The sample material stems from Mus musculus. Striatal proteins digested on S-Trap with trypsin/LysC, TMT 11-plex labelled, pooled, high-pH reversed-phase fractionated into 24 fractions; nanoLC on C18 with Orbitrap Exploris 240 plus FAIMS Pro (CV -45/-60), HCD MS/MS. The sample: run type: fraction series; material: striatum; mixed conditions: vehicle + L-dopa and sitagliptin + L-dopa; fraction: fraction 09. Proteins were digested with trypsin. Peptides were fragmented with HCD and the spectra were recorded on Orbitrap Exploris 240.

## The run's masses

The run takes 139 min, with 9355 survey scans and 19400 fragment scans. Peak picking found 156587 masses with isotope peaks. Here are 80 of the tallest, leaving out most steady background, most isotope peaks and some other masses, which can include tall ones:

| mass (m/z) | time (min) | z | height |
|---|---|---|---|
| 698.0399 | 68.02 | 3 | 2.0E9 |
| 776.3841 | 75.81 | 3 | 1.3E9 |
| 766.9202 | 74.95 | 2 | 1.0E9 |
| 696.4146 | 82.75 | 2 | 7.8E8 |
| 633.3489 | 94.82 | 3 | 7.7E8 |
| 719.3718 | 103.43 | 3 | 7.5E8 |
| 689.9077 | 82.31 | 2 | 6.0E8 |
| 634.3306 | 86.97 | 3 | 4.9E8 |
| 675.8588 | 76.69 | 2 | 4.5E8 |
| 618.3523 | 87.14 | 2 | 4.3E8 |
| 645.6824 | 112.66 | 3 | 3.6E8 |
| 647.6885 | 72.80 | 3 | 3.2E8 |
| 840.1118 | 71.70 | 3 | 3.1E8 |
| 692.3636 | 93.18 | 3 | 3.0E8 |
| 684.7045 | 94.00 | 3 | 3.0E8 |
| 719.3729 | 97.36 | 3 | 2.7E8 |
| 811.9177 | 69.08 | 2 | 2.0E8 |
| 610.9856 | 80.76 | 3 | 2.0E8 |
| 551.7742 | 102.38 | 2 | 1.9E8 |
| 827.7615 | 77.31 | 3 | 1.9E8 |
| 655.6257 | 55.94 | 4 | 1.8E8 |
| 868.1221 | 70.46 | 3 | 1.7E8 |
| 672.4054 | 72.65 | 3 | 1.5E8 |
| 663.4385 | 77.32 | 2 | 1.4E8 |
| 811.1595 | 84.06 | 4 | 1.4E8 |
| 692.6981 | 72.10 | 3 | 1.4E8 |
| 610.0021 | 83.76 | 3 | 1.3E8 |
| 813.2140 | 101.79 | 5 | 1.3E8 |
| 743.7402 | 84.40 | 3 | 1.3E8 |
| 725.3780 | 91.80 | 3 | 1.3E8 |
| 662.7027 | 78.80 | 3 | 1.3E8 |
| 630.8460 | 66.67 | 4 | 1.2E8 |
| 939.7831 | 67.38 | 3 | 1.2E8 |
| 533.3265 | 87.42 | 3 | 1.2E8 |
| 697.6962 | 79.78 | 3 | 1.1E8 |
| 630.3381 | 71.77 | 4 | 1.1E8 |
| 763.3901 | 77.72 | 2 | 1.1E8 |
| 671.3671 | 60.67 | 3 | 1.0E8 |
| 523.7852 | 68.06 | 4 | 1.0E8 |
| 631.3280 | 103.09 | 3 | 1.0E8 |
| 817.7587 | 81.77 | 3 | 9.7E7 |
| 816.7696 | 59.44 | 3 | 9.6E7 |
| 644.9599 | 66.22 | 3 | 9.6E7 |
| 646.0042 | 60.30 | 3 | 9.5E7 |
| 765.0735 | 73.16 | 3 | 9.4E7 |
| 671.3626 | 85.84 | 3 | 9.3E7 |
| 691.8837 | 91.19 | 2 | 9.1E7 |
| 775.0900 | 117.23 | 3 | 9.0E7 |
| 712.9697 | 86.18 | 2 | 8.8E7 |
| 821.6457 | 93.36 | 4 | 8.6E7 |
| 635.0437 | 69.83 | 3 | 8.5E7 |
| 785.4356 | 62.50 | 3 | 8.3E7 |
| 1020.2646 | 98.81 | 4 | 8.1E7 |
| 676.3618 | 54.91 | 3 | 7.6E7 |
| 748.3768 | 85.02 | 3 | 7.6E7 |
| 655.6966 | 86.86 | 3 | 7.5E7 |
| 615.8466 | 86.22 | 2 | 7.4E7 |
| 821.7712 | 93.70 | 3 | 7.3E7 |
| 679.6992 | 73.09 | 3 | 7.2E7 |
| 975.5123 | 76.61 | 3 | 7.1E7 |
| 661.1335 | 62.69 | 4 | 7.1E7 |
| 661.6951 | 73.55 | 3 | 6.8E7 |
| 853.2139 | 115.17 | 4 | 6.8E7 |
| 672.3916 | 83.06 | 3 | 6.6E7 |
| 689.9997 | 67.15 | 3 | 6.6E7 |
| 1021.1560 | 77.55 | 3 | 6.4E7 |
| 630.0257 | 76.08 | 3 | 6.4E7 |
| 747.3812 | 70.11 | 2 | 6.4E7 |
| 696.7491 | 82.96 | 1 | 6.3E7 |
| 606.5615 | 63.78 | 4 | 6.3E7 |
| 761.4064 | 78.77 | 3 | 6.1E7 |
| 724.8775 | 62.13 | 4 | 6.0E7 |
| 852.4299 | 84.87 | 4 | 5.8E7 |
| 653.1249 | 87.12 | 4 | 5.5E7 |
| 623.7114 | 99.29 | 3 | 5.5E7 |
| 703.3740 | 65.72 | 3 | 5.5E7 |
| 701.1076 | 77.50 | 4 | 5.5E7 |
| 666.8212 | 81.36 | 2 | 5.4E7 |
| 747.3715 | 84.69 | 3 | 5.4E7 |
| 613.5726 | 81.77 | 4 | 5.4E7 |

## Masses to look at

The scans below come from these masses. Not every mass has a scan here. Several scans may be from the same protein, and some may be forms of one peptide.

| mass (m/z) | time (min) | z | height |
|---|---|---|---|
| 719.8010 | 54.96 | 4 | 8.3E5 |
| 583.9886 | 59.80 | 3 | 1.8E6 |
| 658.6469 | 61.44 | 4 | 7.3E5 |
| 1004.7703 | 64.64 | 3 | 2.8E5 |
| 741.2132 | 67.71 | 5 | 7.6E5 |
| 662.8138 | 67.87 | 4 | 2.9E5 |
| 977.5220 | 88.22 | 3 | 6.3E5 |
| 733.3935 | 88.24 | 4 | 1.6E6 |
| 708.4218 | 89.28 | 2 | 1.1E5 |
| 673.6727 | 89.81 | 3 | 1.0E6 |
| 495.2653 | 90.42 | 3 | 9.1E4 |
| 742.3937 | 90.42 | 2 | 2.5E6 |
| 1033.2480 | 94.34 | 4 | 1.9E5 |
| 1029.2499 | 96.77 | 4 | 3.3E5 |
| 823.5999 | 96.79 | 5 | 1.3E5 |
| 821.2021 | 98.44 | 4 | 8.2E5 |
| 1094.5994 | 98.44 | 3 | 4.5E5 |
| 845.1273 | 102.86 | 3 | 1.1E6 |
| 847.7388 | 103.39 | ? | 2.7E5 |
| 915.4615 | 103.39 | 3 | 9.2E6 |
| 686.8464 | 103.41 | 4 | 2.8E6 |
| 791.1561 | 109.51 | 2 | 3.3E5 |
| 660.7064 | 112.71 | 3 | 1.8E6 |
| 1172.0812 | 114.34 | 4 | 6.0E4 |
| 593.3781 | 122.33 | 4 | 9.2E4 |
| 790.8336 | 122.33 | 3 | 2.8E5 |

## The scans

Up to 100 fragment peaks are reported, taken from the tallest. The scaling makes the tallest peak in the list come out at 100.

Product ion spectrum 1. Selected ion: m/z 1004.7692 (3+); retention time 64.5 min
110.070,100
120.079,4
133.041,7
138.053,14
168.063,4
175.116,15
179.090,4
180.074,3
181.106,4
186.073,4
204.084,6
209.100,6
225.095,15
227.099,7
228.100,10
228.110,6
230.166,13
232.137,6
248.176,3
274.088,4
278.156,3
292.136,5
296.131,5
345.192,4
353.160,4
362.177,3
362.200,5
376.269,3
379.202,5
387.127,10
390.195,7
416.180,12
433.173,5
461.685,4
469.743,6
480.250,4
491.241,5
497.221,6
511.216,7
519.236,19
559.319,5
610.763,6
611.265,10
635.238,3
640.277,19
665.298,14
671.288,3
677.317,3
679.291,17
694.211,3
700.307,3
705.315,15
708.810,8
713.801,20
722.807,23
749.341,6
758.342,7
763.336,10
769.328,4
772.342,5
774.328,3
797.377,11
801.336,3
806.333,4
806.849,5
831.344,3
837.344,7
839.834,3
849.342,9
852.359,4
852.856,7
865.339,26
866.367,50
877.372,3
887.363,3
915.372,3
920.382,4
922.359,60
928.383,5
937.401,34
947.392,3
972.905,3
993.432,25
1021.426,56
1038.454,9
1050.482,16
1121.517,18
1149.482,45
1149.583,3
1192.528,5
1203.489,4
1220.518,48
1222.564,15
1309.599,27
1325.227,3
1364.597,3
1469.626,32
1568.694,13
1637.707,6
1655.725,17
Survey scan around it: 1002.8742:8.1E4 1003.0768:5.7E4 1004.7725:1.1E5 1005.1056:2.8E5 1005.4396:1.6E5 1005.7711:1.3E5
Call: (+229.16)-C(+57.02)EWC(+57.02)GVQAHSVC(+57.02)STALAPEC(+57.02)TFGR - very strong, 99%
Source protein: Diacylglycerol kinase theta (Dgkq, Q6P5E8)
Assigned peaks:
175.12: y(1)
232.14: y(2)
379.20: y(3)
480.25: y(4)
640.28: y(5)
866.37: y(7)
937.40: y(8)
1050.48: y(9)
1121.52: y(10)
1222.56: y(11)
1309.60: y(12)
1469.63: y(13)
1568.69: y(14)
1655.73: y(15)
390.20: b(1)
519.24: b(2)
705.32: b(3)
865.34: b(4)
922.36: b(5)
1021.43: b(6)
1149.48: b(7)
1220.52: b(8)
679.29: b(9)++
722.81: b(10)++
772.34: b(11)++
852.36: b(12)++
1038.45: b(16)++
362.18: y(3)-NH3
849.34: y(7)-NH3
920.38: y(8)-NH3
1637.71: y(15)-H2O
1203.49: b(8)-NH3
713.80: b(10)-H2O++
763.34: b(11)-H2O++
887.36: b(13)-NH3++
972.91: b(15)-H2O++
362.20: a(1)
491.24: a(2)
677.32: a(3)
837.34: a(4)
993.43: a(6)
1192.53: a(8)
181.11: internal-AH-CO
209.10: internal-AH
225.10: internal-HS
227.10: internal-PE
296.13: internal-AHS
387.13: internal-PEC(+57.02)
635.24: internal-PEC(+57.02)TF
110.07: imm(H)
120.08: imm(F)
133.04: imm(C(cam))
230.17: tag ion
852.86: b(12)++ isotope

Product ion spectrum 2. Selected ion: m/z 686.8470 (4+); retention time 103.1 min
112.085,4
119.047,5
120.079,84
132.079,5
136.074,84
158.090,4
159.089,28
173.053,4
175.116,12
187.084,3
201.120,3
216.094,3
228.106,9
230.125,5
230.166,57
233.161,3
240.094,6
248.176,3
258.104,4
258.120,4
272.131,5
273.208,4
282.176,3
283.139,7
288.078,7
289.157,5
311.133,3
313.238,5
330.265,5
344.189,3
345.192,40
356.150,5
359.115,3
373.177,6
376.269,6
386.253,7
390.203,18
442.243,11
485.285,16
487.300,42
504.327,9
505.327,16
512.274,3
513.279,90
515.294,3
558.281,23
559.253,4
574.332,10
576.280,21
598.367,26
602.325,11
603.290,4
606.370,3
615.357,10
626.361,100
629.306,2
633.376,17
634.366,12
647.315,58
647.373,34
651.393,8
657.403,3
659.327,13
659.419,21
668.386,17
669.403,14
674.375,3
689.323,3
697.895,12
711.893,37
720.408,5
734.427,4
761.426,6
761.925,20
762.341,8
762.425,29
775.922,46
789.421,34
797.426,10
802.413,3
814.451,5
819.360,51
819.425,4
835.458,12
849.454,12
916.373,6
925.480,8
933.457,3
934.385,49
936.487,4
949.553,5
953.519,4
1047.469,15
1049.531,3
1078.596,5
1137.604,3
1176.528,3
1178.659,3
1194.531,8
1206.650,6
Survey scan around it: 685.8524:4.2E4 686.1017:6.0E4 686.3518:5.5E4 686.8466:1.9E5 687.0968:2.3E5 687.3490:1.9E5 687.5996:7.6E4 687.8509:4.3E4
Call: (+229.16)-DPAIYFK(+229.16)EQFLDGDAWTNR - very strong, 99%
Source protein: Calreticulin (Calr, P14211)
Assigned peaks:
175.12: y(1)
289.16: y(2)
390.20: y(3)
576.28: y(4)
647.32: y(5)
762.34: y(6)
819.36: y(7)
934.39: y(8)
1047.47: y(9)
1194.53: y(10)
345.19: b(1)
442.24: b(2)
513.28: b(3)
626.36: b(4)
789.42: b(5)
936.49: b(6)
647.37: b(7)++
711.89: b(8)++
775.92: b(9)++
849.45: b(10)++
1049.53: b(14)++
158.09: y(1)-NH3
272.13: y(2)-NH3
373.18: y(3)-NH3
559.25: y(4)-NH3
629.31: y(5)-H2O
916.37: y(8)-H2O
1176.53: y(10)-H2O
485.29: a(3)
598.37: a(4)
761.43: a(5)
173.05: internal-DG
216.09: internal-TN
230.13: internal-AW-CO
240.09: internal-EQ-H2O
258.10: internal-EQ
258.12: internal-AW
282.18: internal-PAI
283.14: internal-YF-CO
288.08: internal-DGD
311.13: internal-YF
359.12: internal-DGDA
487.30: internal-K(+229.16)E
505.33: internal-FK(+229.16)
615.36: internal-K(+229.16)EQ
634.37: internal-FK(+229.16)E
668.39: internal-YFK(+229.16)
762.43: internal-FK(+229.16)EQ
797.43: internal-YFK(+229.16)E
949.55: internal-PAIYFK(+229.16)
112.09: imm(R-NH3)
120.08: imm(F)
136.07: imm(Y)
159.09: imm(W)
230.17: tag ion

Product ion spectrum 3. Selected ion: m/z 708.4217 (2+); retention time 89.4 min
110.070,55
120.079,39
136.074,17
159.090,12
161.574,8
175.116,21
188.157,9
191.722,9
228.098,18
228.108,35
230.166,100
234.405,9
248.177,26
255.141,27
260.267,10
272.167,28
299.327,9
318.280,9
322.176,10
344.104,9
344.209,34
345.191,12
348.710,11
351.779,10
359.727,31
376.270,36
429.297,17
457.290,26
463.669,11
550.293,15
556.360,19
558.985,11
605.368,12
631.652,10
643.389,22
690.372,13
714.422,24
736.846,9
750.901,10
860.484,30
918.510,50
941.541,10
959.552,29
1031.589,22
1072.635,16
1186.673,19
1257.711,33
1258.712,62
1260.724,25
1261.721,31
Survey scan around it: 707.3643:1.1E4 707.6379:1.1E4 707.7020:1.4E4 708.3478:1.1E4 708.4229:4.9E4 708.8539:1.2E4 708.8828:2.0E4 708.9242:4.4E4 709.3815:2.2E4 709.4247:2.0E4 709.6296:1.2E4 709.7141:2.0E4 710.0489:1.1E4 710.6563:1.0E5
Call: (+229.16)-NIVSAFGIIPR - very strong, 99%
Source protein: Pseudouridylate synthase 7 homolog (Pus7, Q91VU7)
Assigned peaks:
175.12: y(1)
272.17: y(2)
860.48: y(8)
959.55: y(9)
1072.64: y(10)
344.21: b(1)
457.29: b(2)
556.36: b(3)
643.39: b(4)
714.42: b(5)
918.51: b(7)
1031.59: b(8)
255.14: y(2)-NH3
941.54: y(9)-H2O
429.30: a(2)
120.08: imm(F)
230.17: tag ion

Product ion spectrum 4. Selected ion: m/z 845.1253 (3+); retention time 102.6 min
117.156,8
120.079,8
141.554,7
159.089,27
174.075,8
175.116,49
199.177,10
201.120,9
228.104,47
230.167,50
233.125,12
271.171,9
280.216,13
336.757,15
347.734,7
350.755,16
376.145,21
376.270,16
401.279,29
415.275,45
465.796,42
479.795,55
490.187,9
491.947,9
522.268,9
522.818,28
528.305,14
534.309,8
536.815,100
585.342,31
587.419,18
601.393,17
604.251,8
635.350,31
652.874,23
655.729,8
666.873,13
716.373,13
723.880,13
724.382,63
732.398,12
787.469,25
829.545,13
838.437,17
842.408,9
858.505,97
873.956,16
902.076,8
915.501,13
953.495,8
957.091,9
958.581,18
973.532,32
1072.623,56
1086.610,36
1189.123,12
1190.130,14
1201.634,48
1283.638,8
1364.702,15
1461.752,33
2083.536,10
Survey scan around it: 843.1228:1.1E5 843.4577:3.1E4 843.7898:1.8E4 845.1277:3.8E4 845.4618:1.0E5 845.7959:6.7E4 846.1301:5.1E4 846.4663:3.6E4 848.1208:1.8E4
Call: (+229.16)-K(+229.16)LEENPYDLDAWSILIR - very strong, 99%
Source protein: Cleavage stimulation factor subunit 3 (Cstf3, Q99LI7)
Assigned peaks:
175.12: y(1)
401.28: y(3)
601.39: y(5)
787.47: y(6)
858.51: y(7)
973.53: y(8)
1086.61: y(9)
1201.63: y(10)
1364.70: y(11)
1461.75: y(12)
587.42: b(1)
350.76: b(2)++
829.55: b(3)
415.28: b(3)++
958.58: b(4)
479.80: b(4)++
1072.62: b(5)
536.82: b(5)++
585.34: b(6)++
666.87: b(7)++
724.38: b(8)++
838.44: b(10)++
873.96: b(11)++
271.17: y(2)-NH3
528.31: b(5)-NH3++
201.12: internal-SI
376.15: internal-PYD
490.19: internal-NPYD
604.25: internal-PYDLD
159.09: imm(W)
230.17: tag ion

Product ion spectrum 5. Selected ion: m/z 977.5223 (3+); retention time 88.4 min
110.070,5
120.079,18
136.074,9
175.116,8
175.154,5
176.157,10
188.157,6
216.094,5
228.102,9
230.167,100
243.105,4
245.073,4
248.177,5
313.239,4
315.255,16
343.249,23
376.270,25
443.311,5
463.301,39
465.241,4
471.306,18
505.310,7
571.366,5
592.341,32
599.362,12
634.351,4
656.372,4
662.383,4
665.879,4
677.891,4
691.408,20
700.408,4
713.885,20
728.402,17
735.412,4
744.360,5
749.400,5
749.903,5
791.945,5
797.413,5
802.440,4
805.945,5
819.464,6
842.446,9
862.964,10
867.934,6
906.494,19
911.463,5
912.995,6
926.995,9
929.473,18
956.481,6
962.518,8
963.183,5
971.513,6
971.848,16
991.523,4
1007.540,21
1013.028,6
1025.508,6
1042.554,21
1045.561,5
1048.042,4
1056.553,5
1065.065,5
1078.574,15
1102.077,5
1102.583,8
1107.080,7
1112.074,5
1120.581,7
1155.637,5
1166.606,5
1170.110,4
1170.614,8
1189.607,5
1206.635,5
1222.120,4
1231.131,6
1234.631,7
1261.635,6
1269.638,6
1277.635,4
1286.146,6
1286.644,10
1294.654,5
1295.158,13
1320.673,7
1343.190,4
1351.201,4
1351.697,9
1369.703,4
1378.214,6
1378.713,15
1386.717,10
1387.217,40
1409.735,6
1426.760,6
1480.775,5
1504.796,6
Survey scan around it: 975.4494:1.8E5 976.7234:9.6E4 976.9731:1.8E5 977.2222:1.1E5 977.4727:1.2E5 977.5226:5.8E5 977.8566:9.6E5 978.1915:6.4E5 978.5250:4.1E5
Call: (+229.16)-LQQENSILRDALNQATSQVESK(+229.16) - very strong, 99%
Source protein: Ribosome-binding protein 1 (Rrbp1, Q99PL5)
Assigned peaks:
376.27: y(1)
463.30: y(2)
592.34: y(3)
691.41: y(4)
819.46: y(5)
906.49: y(6)
1007.54: y(7)
1078.57: y(8)
1206.64: y(9)
1320.67: y(10)
1504.80: y(12)
1102.08: y(18)++
1166.61: y(19)++
1294.65: y(21)++
343.25: b(1)
471.31: b(2)
599.36: b(3)
728.40: b(4)
842.45: b(5)
929.47: b(6)
1042.55: b(7)
1155.64: b(8)
656.37: b(9)++
1426.76: b(10)
713.89: b(10)++
749.40: b(11)++
805.95: b(12)++
862.96: b(13)++
927.00: b(14)++
962.52: b(15)++
1013.03: b(16)++
1056.55: b(17)++
1120.58: b(18)++
1170.11: b(19)++
1234.63: b(20)++
802.44: y(5)-NH3
1189.61: y(9)-NH3
1222.12: y(20)-NH3++
1286.15: y(21)-NH3++
911.46: b(6)-H2O
1409.74: b(10)-NH3
1480.78: b(11)-NH3
1048.04: b(17)-NH3++
1112.07: b(18)-NH3++
1269.64: b(21)-NH3++
315.26: a(1)
443.31: a(2)
571.37: a(3)
700.41: a(4)
971.51: prec-H2O+++
971.85: prec-NH3+++
216.09: internal-SQ
243.11: internal-NQ
230.17: tag ion
749.90: b(11)++ isotope
1102.58: y(18)++ isotope
1170.61: b(19)++ isotope
1286.64: y(21)-NH3++ isotope
1295.16: y(21)++ isotope

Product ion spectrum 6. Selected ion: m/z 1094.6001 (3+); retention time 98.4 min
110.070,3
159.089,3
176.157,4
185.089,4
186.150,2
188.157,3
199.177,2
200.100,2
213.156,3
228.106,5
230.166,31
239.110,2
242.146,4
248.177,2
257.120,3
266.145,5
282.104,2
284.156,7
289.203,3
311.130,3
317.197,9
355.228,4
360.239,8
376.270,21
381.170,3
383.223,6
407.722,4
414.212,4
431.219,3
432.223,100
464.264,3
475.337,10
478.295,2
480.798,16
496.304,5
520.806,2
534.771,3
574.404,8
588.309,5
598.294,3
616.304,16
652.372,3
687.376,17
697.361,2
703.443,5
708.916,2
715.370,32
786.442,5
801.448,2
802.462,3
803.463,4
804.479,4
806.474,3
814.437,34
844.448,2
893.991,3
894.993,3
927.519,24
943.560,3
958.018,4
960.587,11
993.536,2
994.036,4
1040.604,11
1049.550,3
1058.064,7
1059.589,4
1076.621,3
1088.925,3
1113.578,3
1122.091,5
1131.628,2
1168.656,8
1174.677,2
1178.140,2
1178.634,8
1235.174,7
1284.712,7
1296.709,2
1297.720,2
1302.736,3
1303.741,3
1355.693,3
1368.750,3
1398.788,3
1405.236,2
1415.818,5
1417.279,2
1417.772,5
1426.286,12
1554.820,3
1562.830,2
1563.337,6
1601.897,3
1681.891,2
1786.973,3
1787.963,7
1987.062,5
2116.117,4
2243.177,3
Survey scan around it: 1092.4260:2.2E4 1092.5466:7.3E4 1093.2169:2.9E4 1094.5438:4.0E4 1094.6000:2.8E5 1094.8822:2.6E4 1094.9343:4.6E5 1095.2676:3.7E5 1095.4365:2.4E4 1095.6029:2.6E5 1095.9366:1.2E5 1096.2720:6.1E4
Call: (+229.16)-SDPSVVLLQQAQGQWLQVDRTEVVK(+229.16) - very strong, 99%
Source protein: Copine-7 (Cpne7, Q0VE82)
Assigned peaks:
376.27: y(1)
475.34: y(2)
574.40: y(3)
703.44: y(4)
960.59: y(6)
480.80: y(6)++
1174.68: y(8)
1302.74: y(9)
1415.82: y(10)
1601.90: y(11)
801.45: y(11)++
1786.97: y(13)
893.99: y(13)++
958.02: y(14)++
993.54: y(15)++
1178.14: y(18)++
317.20: b(1)
432.22: b(2)
616.30: b(4)
715.37: b(5)
814.44: b(6)
927.52: b(7)
1040.60: b(8)
1168.66: b(9)
1296.71: b(10)
943.56: y(6)-NH3
1398.79: y(10)-NH3
1368.75: y(22)-NH3++
1417.28: y(23)-NH3++
414.21: b(2)-H2O
598.29: b(4)-H2O
697.36: b(5)-H2O
289.20: a(1)
588.31: a(4)
687.38: a(5)
786.44: a(6)
1088.93: prec-NH3+++
185.09: internal-PS
200.10: internal-QA
213.16: internal-VL
242.15: internal-LQ
257.12: internal-QQ
266.15: internal-PSV-H2O
284.16: internal-PSV
355.23: internal-LLQ
383.22: internal-PSVV
496.30: internal-PSVVL
159.09: imm(W)
230.17: tag ion
994.04: y(15)++ isotope
1297.72: b(10) isotope
1303.74: y(9) isotope
1417.77: y(23)-NH3++ isotope

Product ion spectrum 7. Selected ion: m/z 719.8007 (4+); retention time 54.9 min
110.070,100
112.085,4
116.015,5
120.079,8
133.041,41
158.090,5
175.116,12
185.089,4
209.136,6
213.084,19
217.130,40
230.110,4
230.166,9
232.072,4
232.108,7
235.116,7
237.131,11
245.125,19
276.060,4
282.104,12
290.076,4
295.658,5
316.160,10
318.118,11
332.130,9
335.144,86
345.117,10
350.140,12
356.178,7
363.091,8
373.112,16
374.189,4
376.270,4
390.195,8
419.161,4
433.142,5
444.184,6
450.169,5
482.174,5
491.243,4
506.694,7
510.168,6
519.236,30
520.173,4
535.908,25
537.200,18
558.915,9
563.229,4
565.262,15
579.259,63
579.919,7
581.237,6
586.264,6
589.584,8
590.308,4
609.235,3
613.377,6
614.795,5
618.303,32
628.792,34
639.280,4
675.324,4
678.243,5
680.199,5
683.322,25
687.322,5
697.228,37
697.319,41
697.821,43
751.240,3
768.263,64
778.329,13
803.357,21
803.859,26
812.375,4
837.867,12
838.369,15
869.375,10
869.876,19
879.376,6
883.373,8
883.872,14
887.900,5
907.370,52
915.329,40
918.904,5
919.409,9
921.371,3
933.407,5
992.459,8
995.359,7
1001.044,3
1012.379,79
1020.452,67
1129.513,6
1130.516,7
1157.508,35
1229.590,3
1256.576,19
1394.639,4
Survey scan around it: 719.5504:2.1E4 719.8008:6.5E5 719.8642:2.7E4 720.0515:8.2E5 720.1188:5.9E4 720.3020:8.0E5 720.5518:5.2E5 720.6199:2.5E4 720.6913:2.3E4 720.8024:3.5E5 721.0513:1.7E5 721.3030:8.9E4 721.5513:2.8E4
Call: (+229.16)-C(+57.02)EVC(+57.02)ELHVHPDC(+57.02)VPFAC(+57.02)SDC(+57.02)R - very strong, 99%
Source protein: Diacylglycerol kinase theta (Dgkq, Q6P5E8)
Assigned peaks:
175.12: y(1)
335.14: y(2)
450.17: y(3)
537.20: y(4)
697.23: y(5)
768.26: y(6)
915.33: y(7)
1012.38: y(8)
506.69: y(8)++
390.20: b(1)
519.24: b(2)
618.30: b(3)
778.33: b(4)
907.37: b(5)
1020.45: b(6)
1157.51: b(7)
579.26: b(7)++
1256.58: b(8)
628.79: b(8)++
697.32: b(9)++
803.36: b(11)++
535.91: b(11)+++
883.37: b(12)++
158.09: y(1)-NH3
318.12: y(2)-NH3
433.14: y(3)-NH3
520.17: y(4)-NH3
680.20: y(5)-NH3
751.24: y(6)-NH3
995.36: y(8)-NH3
491.24: a(2)
590.31: a(3)
879.38: a(5)
992.46: a(6)
1129.51: a(7)
185.09: internal-PD-CO
209.14: internal-HV-CO
213.08: internal-PD
217.13: internal-PF-CO
232.07: internal-AC(+57.02)
235.12: internal-HP
237.13: internal-HV
245.13: internal-PF
276.06: internal-DC(+57.02)
290.08: internal-C(+57.02)E
316.16: internal-PFA
350.14: internal-HPD
363.09: internal-C(+57.02)SD
373.11: internal-PDC(+57.02)
374.19: internal-HVH
510.17: internal-HPDC(+57.02)
678.24: internal-PFAC(+57.02)SD
110.07: imm(H)
112.09: imm(R-NH3)
120.08: imm(F)
133.04: imm(C(cam))
230.17: tag ion
697.82: b(9)++ isotope
803.86: b(11)++ isotope
883.87: b(12)++ isotope
1130.52: a(7) isotope

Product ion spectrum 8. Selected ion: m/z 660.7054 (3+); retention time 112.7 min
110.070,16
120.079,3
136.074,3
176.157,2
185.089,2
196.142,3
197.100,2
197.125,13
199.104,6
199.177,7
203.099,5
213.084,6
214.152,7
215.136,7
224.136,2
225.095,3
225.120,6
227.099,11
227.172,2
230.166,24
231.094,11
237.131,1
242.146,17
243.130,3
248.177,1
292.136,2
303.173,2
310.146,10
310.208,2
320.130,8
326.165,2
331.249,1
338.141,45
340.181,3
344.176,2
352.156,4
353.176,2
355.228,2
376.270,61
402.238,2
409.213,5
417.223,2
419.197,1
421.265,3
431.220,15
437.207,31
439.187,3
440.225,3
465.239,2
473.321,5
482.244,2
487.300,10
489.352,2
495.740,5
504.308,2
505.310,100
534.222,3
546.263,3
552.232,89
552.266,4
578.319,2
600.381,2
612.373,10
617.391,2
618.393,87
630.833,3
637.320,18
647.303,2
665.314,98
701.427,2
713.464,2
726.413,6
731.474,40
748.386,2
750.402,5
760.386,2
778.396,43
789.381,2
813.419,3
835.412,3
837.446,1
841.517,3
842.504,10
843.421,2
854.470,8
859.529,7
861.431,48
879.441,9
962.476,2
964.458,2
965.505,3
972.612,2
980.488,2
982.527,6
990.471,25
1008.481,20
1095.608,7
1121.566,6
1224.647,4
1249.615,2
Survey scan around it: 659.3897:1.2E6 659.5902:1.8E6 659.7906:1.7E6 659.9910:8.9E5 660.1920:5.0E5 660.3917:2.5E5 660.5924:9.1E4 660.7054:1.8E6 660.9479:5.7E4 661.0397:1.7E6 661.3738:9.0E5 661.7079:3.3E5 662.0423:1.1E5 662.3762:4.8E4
Call: (+42.01)-ASHVDLLTELQLLEK(+229.16) - very strong, 99%
Source protein: Protein phosphatase 1 regulatory inhibitor subunit 16B (Ppp1r16b, Q8VHQ3)
Assigned peaks:
376.27: y(1)
505.31: y(2)
618.39: y(3)
731.47: y(4)
859.53: y(5)
972.61: y(6)
338.14: b(3)
437.21: b(4)
552.23: b(5)
665.31: b(6)
778.40: b(7)
879.44: b(8)
440.23: b(8)++
1008.48: b(9)
1121.57: b(10)
1249.62: b(11)
487.30: y(2)-H2O
600.38: y(3)-H2O
713.46: y(4)-H2O
841.52: y(5)-H2O
842.50: y(5)-NH3
421.27: y(5)-H2O++
320.13: b(3)-H2O
419.20: b(4)-H2O
534.22: b(5)-H2O
647.30: b(6)-H2O
760.39: b(7)-H2O
861.43: b(8)-H2O
431.22: b(8)-H2O++
990.47: b(9)-H2O
495.74: b(9)-H2O++
310.15: a(3)
409.21: a(4)
637.32: a(6)
750.40: a(7)
980.49: a(9)
197.10: internal-SH-CO
197.13: internal-LT-H2O
199.18: internal-LL-CO
203.10: internal-TE-CO
213.08: internal-TE-H2O
214.15: internal-LQ-CO
215.14: internal-LT
225.10: internal-SH
225.12: internal-EL-H2O
227.17: internal-LL
231.09: internal-TE
237.13: internal-HV
242.15: internal-LQ
243.13: internal-EL
326.17: internal-LTE-H2O
344.18: internal-LTE
352.16: internal-HVD
355.23: internal-LQL
439.19: internal-SHVD
465.24: internal-HVDL
110.07: imm(H)
230.17: tag ion

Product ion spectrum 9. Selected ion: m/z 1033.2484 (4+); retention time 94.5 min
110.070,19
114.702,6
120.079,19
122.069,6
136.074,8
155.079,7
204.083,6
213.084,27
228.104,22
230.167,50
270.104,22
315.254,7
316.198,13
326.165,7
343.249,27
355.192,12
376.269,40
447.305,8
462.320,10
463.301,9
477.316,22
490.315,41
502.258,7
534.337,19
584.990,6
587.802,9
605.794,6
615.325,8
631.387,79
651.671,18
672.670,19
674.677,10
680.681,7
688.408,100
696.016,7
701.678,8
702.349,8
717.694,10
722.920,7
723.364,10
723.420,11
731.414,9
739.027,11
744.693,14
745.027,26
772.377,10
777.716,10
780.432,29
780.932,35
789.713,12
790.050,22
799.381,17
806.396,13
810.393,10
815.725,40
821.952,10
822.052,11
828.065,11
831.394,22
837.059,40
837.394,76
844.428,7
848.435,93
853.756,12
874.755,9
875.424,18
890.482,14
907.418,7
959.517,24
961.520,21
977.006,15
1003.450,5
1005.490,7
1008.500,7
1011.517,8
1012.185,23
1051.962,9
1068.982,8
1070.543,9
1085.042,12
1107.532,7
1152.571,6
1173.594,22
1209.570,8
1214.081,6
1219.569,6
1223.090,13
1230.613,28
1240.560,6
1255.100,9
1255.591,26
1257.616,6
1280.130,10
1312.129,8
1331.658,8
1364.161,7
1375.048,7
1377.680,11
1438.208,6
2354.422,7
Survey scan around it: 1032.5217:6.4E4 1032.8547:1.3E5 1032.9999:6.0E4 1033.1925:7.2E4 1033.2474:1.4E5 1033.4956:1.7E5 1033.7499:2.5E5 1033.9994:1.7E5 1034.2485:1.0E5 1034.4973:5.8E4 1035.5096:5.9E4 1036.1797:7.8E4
Call: (+229.16)-LFPSGLDQK(+229.16)DM(+15.99)HGDSEYNIMFGPDIC(+57.02)GPGTK(+229.16) - strong, 95%
Source protein: Calreticulin (Calr, P14211)
Assigned peaks:
376.27: y(1)
477.32: y(2)
534.34: y(3)
631.39: y(4)
316.20: y(4)++
688.41: y(5)
848.44: y(6)
961.52: y(7)
1173.59: y(9)
1230.61: y(10)
1377.68: y(11)
343.25: b(1)
490.32: b(2)
731.41: b(5)
959.52: b(7)
722.92: b(9)++
780.43: b(10)++
615.33: b(12)+++
1008.50: b(14)++
672.67: b(14)+++
701.68: b(15)+++
744.69: b(16)+++
837.06: b(18)+++
874.76: b(19)+++
1107.53: b(16)-H2O++
315.25: a(1)
462.32: a(2)
155.08: internal-GP
213.08: internal-PD
270.10: internal-GPD
326.17: internal-PDI
355.19: internal-PSGL
110.07: imm(H)
120.08: imm(F)
136.07: imm(Y)
230.17: tag ion
723.42: b(9)++ isotope
745.03: b(16)+++ isotope
780.93: b(10)++ isotope
837.39: b(18)+++ isotope

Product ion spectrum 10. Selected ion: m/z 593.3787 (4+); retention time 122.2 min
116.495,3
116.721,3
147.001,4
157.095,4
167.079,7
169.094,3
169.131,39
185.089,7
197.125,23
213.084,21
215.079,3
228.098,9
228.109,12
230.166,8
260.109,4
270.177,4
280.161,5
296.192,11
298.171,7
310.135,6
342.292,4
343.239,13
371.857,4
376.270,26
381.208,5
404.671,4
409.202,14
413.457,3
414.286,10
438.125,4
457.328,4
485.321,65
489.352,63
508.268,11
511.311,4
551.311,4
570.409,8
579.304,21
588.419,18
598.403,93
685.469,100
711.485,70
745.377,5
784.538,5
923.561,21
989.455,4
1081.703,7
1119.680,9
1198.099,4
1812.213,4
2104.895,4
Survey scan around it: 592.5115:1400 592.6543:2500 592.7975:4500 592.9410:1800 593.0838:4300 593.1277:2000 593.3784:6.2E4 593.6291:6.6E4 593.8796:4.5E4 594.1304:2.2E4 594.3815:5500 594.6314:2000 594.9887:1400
Call: (+229.16)-LAAIIPDPVVAPSIVPVLK(+229.16) - very strong, 99%
Source protein: Cleavage stimulation factor subunit 3 (Cstf3, Q99LI7)
Assigned peaks:
376.27: y(1)
489.35: y(2)
588.42: y(3)
685.47: y(4)
343.24: y(4)++
784.54: y(5)
1081.70: y(8)
414.29: b(2)
485.32: b(3)
598.40: b(4)
711.49: b(5)
923.56: b(7)
1119.68: b(9)
570.41: y(3)-H2O
457.33: a(3)
157.10: internal-PS-CO
167.08: internal-PS-H2O
169.09: internal-AP
169.13: internal-PV-CO
185.09: internal-PS
197.13: internal-PV
213.08: internal-PD
270.18: internal-VVA
280.16: internal-PSI-H2O
296.19: internal-PVV
298.17: internal-PSI
310.14: internal-PDP
409.20: internal-PDPV
508.27: internal-PDPVV
551.31: internal-PVVAPS
579.30: internal-PDPVVA
230.17: tag ion

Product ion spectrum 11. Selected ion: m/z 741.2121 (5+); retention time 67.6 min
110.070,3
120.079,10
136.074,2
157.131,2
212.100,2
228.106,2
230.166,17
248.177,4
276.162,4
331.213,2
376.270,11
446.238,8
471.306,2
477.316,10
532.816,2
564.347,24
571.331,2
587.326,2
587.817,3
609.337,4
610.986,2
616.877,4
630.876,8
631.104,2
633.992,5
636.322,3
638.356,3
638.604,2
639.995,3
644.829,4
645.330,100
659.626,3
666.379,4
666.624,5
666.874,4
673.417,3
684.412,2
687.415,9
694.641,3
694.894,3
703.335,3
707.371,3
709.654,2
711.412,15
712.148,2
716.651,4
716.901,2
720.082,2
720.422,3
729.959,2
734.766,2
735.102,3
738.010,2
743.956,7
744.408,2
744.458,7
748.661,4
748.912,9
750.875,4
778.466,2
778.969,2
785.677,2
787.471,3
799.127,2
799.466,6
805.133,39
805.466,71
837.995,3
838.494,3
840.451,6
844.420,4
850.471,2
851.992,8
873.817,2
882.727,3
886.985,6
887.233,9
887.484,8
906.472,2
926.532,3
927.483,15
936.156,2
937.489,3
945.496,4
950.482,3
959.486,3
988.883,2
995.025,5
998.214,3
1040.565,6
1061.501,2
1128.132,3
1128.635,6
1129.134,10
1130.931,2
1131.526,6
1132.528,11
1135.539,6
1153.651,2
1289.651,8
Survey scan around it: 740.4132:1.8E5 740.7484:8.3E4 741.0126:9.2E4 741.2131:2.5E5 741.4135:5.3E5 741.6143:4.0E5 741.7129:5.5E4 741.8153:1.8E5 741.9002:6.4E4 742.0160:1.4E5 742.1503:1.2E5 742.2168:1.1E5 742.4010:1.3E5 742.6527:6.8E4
Call: (+229.16)-TDQENK(+229.16)DPNPRLEK(+229.16)PVLLSEFSTK(+229.16) - very strong, 99%
Source protein: Protein phosphatase 1 regulatory inhibitor subunit 16B (Ppp1r16b, Q8VHQ3)
Assigned peaks:
376.27: y(1)
477.32: y(2)
564.35: y(3)
711.41: y(4)
840.45: y(5)
927.48: y(6)
1040.57: y(7)
1153.65: y(8)
734.77: y(15)+++
805.13: y(17)+++
331.21: b(1)
446.24: b(2)
703.34: b(4)
587.82: b(6)++
1289.65: b(7)
645.33: b(7)++
750.88: b(9)++
850.47: b(16)+++
666.38: y(10)-H2O++
666.87: y(10)-NH3++
636.32: b(7)-H2O++
212.10: internal-PN
587.33: internal-NK(+229.16)D
707.37: internal-PNPRLE
120.08: imm(F)
230.17: tag ion
735.10: y(15)+++ isotope
805.47: y(17)+++ isotope

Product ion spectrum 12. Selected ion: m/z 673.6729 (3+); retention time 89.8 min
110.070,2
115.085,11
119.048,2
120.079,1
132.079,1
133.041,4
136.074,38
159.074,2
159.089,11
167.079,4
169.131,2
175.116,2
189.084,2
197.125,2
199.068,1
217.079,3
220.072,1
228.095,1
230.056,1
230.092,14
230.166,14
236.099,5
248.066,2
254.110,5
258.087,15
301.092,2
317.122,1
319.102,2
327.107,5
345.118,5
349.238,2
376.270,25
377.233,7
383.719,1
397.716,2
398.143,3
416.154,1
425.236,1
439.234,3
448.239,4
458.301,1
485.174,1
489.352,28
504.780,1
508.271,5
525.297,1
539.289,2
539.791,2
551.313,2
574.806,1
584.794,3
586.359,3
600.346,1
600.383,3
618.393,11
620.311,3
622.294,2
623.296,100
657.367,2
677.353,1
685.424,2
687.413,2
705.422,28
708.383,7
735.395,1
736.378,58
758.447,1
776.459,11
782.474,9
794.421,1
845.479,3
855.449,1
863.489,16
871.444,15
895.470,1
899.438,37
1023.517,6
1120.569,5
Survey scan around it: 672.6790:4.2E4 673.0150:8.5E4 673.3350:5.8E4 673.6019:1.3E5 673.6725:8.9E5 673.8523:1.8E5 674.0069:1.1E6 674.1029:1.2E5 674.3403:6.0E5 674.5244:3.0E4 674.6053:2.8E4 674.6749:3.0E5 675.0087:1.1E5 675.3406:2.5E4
Call: (+229.16)-FMDLYPC(+57.02)SASELK(+229.16) - very strong, 99%
Source protein: Cleavage stimulation factor subunit 3 (Cstf3, Q99LI7)
Assigned peaks:
376.27: y(1)
489.35: y(2)
618.39: y(3)
705.42: y(4)
776.46: y(5)
863.49: y(6)
1023.52: y(7)
1120.57: y(8)
377.23: b(1)
508.27: b(2)
623.30: b(3)
736.38: b(4)
899.44: b(5)
600.38: y(3)-H2O
687.41: y(4)-H2O
758.45: y(5)-H2O
845.48: y(6)-H2O
349.24: a(1)
708.38: a(4)
871.44: a(5)
159.07: internal-SA
189.08: internal-SE-CO
199.07: internal-SE-H2O
217.08: internal-SE
220.07: internal-C(+57.02)S-CO
230.06: internal-C(+57.02)S-H2O
230.09: internal-PC(+57.02)-CO
248.07: internal-C(+57.02)S
258.09: internal-PC(+57.02)
301.09: internal-C(+57.02)SA-H2O
319.10: internal-C(+57.02)SA
327.11: internal-PC(+57.02)S-H2O
345.12: internal-PC(+57.02)S
416.15: internal-PC(+57.02)SA
120.08: imm(F)
133.04: imm(C(cam))
136.07: imm(Y)
230.17: tag ion

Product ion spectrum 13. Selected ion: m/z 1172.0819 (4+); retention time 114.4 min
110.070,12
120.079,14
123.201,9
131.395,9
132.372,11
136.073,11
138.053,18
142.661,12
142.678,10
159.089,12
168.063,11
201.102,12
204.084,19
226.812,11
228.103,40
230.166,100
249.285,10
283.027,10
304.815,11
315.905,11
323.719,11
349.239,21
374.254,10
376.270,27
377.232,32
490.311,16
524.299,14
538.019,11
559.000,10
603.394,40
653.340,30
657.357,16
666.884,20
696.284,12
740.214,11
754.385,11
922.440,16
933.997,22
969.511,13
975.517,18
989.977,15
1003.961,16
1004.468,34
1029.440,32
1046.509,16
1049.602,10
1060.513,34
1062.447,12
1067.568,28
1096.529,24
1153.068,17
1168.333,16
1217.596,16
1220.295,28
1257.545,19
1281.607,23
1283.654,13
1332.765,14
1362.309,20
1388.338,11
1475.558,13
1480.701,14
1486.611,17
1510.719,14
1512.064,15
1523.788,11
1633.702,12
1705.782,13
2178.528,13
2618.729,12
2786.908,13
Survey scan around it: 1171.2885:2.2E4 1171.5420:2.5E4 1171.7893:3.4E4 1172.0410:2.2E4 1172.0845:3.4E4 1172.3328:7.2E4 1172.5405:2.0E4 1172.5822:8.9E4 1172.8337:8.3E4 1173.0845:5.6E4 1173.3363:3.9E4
Call: (+229.16)-FFETC(+57.02)DLDNDK(+229.16)YIALEEWAGC(+57.02)FGIK(+229.16)EQDINK(+229.16) - very strong, 99%
Source protein: SPARC (Sparc, P07214)
Assigned peaks:
376.27: y(1)
490.31: y(2)
603.39: y(3)
975.52: y(6)
1332.77: y(7)
666.88: y(7)++
934.00: y(12)++
969.51: y(13)++
1283.65: y(18)++
377.23: b(1)
524.30: b(2)
653.34: b(3)
754.39: b(4)
1029.44: b(6)
1257.55: b(8)
1486.61: b(10)
922.44: b(11)++
1003.96: b(12)++
1060.51: b(13)++
1281.61: b(17)++
349.24: a(1)
120.08: imm(F)
136.07: imm(Y)
159.09: imm(W)
230.17: tag ion
1004.47: b(12)++ isotope

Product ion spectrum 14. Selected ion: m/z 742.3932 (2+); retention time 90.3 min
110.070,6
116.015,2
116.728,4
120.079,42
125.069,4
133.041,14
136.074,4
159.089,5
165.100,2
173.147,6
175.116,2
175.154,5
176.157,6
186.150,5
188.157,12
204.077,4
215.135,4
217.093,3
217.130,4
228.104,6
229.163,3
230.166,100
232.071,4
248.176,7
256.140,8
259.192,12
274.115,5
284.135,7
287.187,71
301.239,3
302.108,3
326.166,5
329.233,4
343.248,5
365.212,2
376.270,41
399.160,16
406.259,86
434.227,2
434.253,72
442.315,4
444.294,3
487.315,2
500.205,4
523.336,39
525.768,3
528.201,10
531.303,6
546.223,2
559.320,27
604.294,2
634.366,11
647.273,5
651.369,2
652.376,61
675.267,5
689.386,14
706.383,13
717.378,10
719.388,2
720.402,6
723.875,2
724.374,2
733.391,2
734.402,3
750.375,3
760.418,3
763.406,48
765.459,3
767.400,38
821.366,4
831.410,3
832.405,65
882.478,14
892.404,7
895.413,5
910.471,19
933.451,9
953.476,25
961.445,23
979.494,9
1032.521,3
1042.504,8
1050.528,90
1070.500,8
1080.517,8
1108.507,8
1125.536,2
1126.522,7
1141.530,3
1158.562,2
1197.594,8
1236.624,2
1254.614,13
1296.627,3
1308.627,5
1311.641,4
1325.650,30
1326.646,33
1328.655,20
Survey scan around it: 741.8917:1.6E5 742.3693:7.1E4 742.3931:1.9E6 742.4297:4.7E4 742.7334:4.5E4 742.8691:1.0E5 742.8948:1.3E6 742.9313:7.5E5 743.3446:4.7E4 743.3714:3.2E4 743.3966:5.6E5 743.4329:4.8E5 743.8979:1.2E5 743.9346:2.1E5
Call: (+229.16)-GFPWDEFK(+229.16) - very strong, 99%
Source protein: FAS-associated factor 1 (Faf1, P54731)
Assigned peaks:
376.27: y(1)
523.34: y(2)
652.38: y(3)
767.40: y(4)
953.48: y(5)
1050.53: y(6)
525.77: y(6)++
1197.59: y(7)
287.19: b(1)
434.25: b(2)
531.30: b(3)
717.38: b(4)
832.41: b(5)
961.45: b(6)
1108.51: b(7)
634.37: y(3)-H2O
750.38: y(4)-NH3
1032.52: y(6)-H2O
259.19: a(1)
406.26: a(2)
689.39: a(4)
933.45: a(6)
1080.52: a(7)
733.39: prec-H2O++
256.14: internal-PW-CO
274.12: internal-WD-CO
284.14: internal-PW
302.11: internal-WD
399.16: internal-PWD
528.20: internal-PWDE
546.22: internal-FPWD
675.27: internal-PWDEF
120.08: imm(F)
159.09: imm(W)
230.17: tag ion

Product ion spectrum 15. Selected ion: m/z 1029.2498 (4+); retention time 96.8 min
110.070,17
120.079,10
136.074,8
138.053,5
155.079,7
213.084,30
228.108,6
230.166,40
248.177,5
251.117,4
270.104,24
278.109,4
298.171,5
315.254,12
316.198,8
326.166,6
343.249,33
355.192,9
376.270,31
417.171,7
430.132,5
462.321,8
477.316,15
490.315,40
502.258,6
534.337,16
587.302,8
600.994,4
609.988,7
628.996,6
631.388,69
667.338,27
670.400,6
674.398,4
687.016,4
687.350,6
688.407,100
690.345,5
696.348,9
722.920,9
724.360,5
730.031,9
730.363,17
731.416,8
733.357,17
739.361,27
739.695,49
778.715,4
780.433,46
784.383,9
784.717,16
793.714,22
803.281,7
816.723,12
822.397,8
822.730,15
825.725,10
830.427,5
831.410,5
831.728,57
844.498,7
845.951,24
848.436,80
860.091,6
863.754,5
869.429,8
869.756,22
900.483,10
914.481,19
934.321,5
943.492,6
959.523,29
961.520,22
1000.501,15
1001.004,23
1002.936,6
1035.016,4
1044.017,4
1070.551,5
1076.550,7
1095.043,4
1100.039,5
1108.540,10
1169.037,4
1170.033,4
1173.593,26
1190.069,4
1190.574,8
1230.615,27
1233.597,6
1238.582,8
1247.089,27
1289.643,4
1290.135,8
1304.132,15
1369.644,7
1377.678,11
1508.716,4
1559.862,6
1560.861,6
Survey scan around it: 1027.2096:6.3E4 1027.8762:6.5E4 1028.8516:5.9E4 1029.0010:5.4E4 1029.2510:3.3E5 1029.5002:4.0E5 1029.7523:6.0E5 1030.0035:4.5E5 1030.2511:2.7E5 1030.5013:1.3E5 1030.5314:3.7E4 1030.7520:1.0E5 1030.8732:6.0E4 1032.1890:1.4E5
Relative to scan 9, this peptide measures about 15.99 Da lighter. Recurring here: that scan's y(4), y(4)++, y(5), y(6), y(7), y(9), y(10) and y(11). Moved by the same mass, divided by the ion's charge: scan 9's b(12)+++ to 609.99, b(14)++ to 1000.50, b(14)+++ to 667.34, b(15)+++ to 696.35, b(16)+++ to 739.36.
Call: (+229.16)-LFPSGLDQK(+229.16)DMHGDSEYNIMFGPDIC(+57.02)GPGTK(+229.16) - very strong, 99%
Source protein: Calreticulin (Calr, P14211)
Assigned peaks:
376.27: y(1)
477.32: y(2)
534.34: y(3)
631.39: y(4)
316.20: y(4)++
688.41: y(5)
848.44: y(6)
961.52: y(7)
1076.55: y(8)
1173.59: y(9)
587.30: y(9)++
1230.62: y(10)
1377.68: y(11)
1508.72: y(12)
343.25: b(1)
490.32: b(2)
674.40: b(4)
731.42: b(5)
844.50: b(6)
959.52: b(7)
722.92: b(9)++
1559.86: b(10)
780.43: b(10)++
845.95: b(11)++
914.48: b(12)++
609.99: b(12)+++
629.00: b(13)+++
1000.50: b(14)++
667.34: b(14)+++
1044.02: b(15)++
696.35: b(15)+++
1108.54: b(16)++
739.36: b(16)+++
1190.07: b(17)++
793.71: b(17)+++
1247.09: b(18)++
831.73: b(18)+++
869.43: b(19)+++
670.40: y(5)-H2O
830.43: y(6)-H2O
831.41: y(6)-NH3
1070.55: b(8)-NH3
1035.02: b(15)-H2O++
1238.58: b(18)-NH3++
315.25: a(1)
462.32: a(2)
155.08: internal-GP
213.08: internal-PD
270.10: internal-GPD
278.11: internal-YN
326.17: internal-PDI
355.19: internal-PSGL
417.17: internal-FGPD
110.07: imm(H)
120.08: imm(F)
136.07: imm(Y)
230.17: tag ion
739.70: b(16)+++ isotope
869.76: b(19)+++ isotope
1001.00: b(14)++ isotope
1190.57: b(17)++ isotope
1560.86: b(10) isotope

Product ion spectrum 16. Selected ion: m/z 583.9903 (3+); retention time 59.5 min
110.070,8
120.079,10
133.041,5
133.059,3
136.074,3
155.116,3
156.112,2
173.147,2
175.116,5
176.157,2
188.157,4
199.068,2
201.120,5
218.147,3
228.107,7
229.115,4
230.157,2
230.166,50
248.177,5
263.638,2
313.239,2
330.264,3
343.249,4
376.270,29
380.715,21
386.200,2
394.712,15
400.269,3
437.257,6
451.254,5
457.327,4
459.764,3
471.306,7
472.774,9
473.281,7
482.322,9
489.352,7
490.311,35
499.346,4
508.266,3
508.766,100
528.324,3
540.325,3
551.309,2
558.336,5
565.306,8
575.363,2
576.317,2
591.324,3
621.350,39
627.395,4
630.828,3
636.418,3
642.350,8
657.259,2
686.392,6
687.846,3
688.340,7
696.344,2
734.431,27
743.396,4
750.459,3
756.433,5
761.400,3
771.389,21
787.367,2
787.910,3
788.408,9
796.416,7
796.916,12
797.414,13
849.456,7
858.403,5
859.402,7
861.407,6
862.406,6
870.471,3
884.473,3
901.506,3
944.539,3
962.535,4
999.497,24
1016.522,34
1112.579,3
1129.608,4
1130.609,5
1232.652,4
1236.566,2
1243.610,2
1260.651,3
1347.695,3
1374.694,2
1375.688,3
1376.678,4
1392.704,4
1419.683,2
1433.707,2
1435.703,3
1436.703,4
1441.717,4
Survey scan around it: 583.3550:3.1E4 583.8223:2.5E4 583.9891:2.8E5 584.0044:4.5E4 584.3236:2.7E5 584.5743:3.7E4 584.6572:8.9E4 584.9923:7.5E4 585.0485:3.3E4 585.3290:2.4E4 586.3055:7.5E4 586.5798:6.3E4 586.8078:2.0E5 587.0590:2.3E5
Call: (+229.16)-LRC(+57.02)ELDIMNK(+229.16) - very strong, 99%
Source protein: Protein cereblon (Crbn, Q8C7D2)
Assigned peaks:
376.27: y(1)
490.31: y(2)
621.35: y(3)
734.43: y(4)
849.46: y(5)
962.54: y(6)
343.25: b(1)
499.35: b(2)
394.71: b(4)++
901.51: b(5)
451.25: b(5)++
1016.52: b(6)
508.77: b(6)++
1129.61: b(7)
565.31: b(7)++
1260.65: b(8)
630.83: b(8)++
1374.69: b(9)
687.85: b(9)++
473.28: y(2)-NH3
482.32: b(2)-NH3
642.35: b(3)-NH3
771.39: b(4)-NH3
386.20: b(4)-NH3++
884.47: b(5)-NH3
999.50: b(6)-NH3
1112.58: b(7)-NH3
1243.61: b(8)-NH3
1232.65: a(8)
201.12: internal-LD-CO
229.12: internal-LD
133.04: imm(C(cam))
230.17: tag ion
1130.61: b(7) isotope
1375.69: b(9) isotope

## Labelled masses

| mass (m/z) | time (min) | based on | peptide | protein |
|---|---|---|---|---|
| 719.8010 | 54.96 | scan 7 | (+229.16)-C(+57.02)EVC(+57.02)ELHVHPDC(+57.02)VPFAC(+57.02)SDC(+57.02)R | Dgkq |
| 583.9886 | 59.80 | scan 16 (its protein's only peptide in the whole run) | (+229.16)-LRC(+57.02)ELDIMNK(+229.16) | Crbn (rests on one peptide) |
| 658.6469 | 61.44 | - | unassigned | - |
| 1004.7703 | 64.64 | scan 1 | (+229.16)-C(+57.02)EWC(+57.02)GVQAHSVC(+57.02)STALAPEC(+57.02)TFGR | Dgkq |
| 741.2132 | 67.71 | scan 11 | (+229.16)-TDQENK(+229.16)DPNPRLEK(+229.16)PVLLSEFSTK(+229.16) | Ppp1r16b |
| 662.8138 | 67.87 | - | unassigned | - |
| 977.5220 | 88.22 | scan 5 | (+229.16)-LQQENSILRDALNQATSQVESK(+229.16) | Rrbp1 |
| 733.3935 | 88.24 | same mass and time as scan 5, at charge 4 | (+229.16)-LQQENSILRDALNQATSQVESK(+229.16) | Rrbp1 |
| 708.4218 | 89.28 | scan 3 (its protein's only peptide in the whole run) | (+229.16)-NIVSAFGIIPR | Pus7 (rests on one peptide) |
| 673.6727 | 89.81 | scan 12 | (+229.16)-FMDLYPC(+57.02)SASELK(+229.16) | Cstf3 |
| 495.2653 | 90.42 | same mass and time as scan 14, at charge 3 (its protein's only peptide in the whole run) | (+229.16)-GFPWDEFK(+229.16) | Faf1 (rests on one peptide) |
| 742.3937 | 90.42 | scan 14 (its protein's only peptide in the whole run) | (+229.16)-GFPWDEFK(+229.16) | Faf1 (rests on one peptide) |
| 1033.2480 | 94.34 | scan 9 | (+229.16)-LFPSGLDQK(+229.16)DM(+15.99)HGDSEYNIMFGPDIC(+57.02)GPGTK(+229.16) | Calr |
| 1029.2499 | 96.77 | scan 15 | (+229.16)-LFPSGLDQK(+229.16)DMHGDSEYNIMFGPDIC(+57.02)GPGTK(+229.16) | Calr |
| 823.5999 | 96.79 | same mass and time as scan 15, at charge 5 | (+229.16)-LFPSGLDQK(+229.16)DMHGDSEYNIMFGPDIC(+57.02)GPGTK(+229.16) | Calr |
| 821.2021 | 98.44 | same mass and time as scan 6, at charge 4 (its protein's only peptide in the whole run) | (+229.16)-SDPSVVLLQQAQGQWLQVDRTEVVK(+229.16) | Cpne7 (rests on one peptide) |
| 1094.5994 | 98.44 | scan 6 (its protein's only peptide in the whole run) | (+229.16)-SDPSVVLLQQAQGQWLQVDRTEVVK(+229.16) | Cpne7 (rests on one peptide) |
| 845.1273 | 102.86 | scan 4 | (+229.16)-K(+229.16)LEENPYDLDAWSILIR | Cstf3 |
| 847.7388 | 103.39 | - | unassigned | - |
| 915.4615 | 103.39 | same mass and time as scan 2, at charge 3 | (+229.16)-DPAIYFK(+229.16)EQFLDGDAWTNR | Calr |
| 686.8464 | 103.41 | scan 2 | (+229.16)-DPAIYFK(+229.16)EQFLDGDAWTNR | Calr |
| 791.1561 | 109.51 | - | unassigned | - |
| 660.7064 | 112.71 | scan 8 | (+42.01)-ASHVDLLTELQLLEK(+229.16) | Ppp1r16b |
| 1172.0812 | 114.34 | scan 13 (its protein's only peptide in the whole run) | (+229.16)-FFETC(+57.02)DLDNDK(+229.16)YIALEEWAGC(+57.02)FGIK(+229.16)EQDINK(+229.16) | Sparc (rests on one peptide) |
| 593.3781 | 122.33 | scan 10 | (+229.16)-LAAIIPDPVVAPSIVPVLK(+229.16) | Cstf3 |
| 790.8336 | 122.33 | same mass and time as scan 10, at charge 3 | (+229.16)-LAAIIPDPVVAPSIVPVLK(+229.16) | Cstf3 |

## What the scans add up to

- Scans 1 and 7: 2 peptides of Diacylglycerol kinase theta (Dgkq, Q6P5E8). These scans cover residues 143-163 and 209-232 of its 934 residues.
- Scans 2, 9 and 15: 2 peptides of Calreticulin (Calr, P14211). These scans cover residues 18-36 and 112-142 of its 416 residues.
- Scans 4, 10 and 12: 3 peptides of Cleavage stimulation factor subunit 3 (Cstf3, Q99LI7). These scans cover residues 24-40, 530-542 and 554-572 of its 717 residues.
- Scans 8 and 11: 2 peptides of Protein phosphatase 1 regulatory inhibitor subunit 16B (Ppp1r16b, Q8VHQ3). These scans cover residues 2-16 and 392-415 of its 568 residues.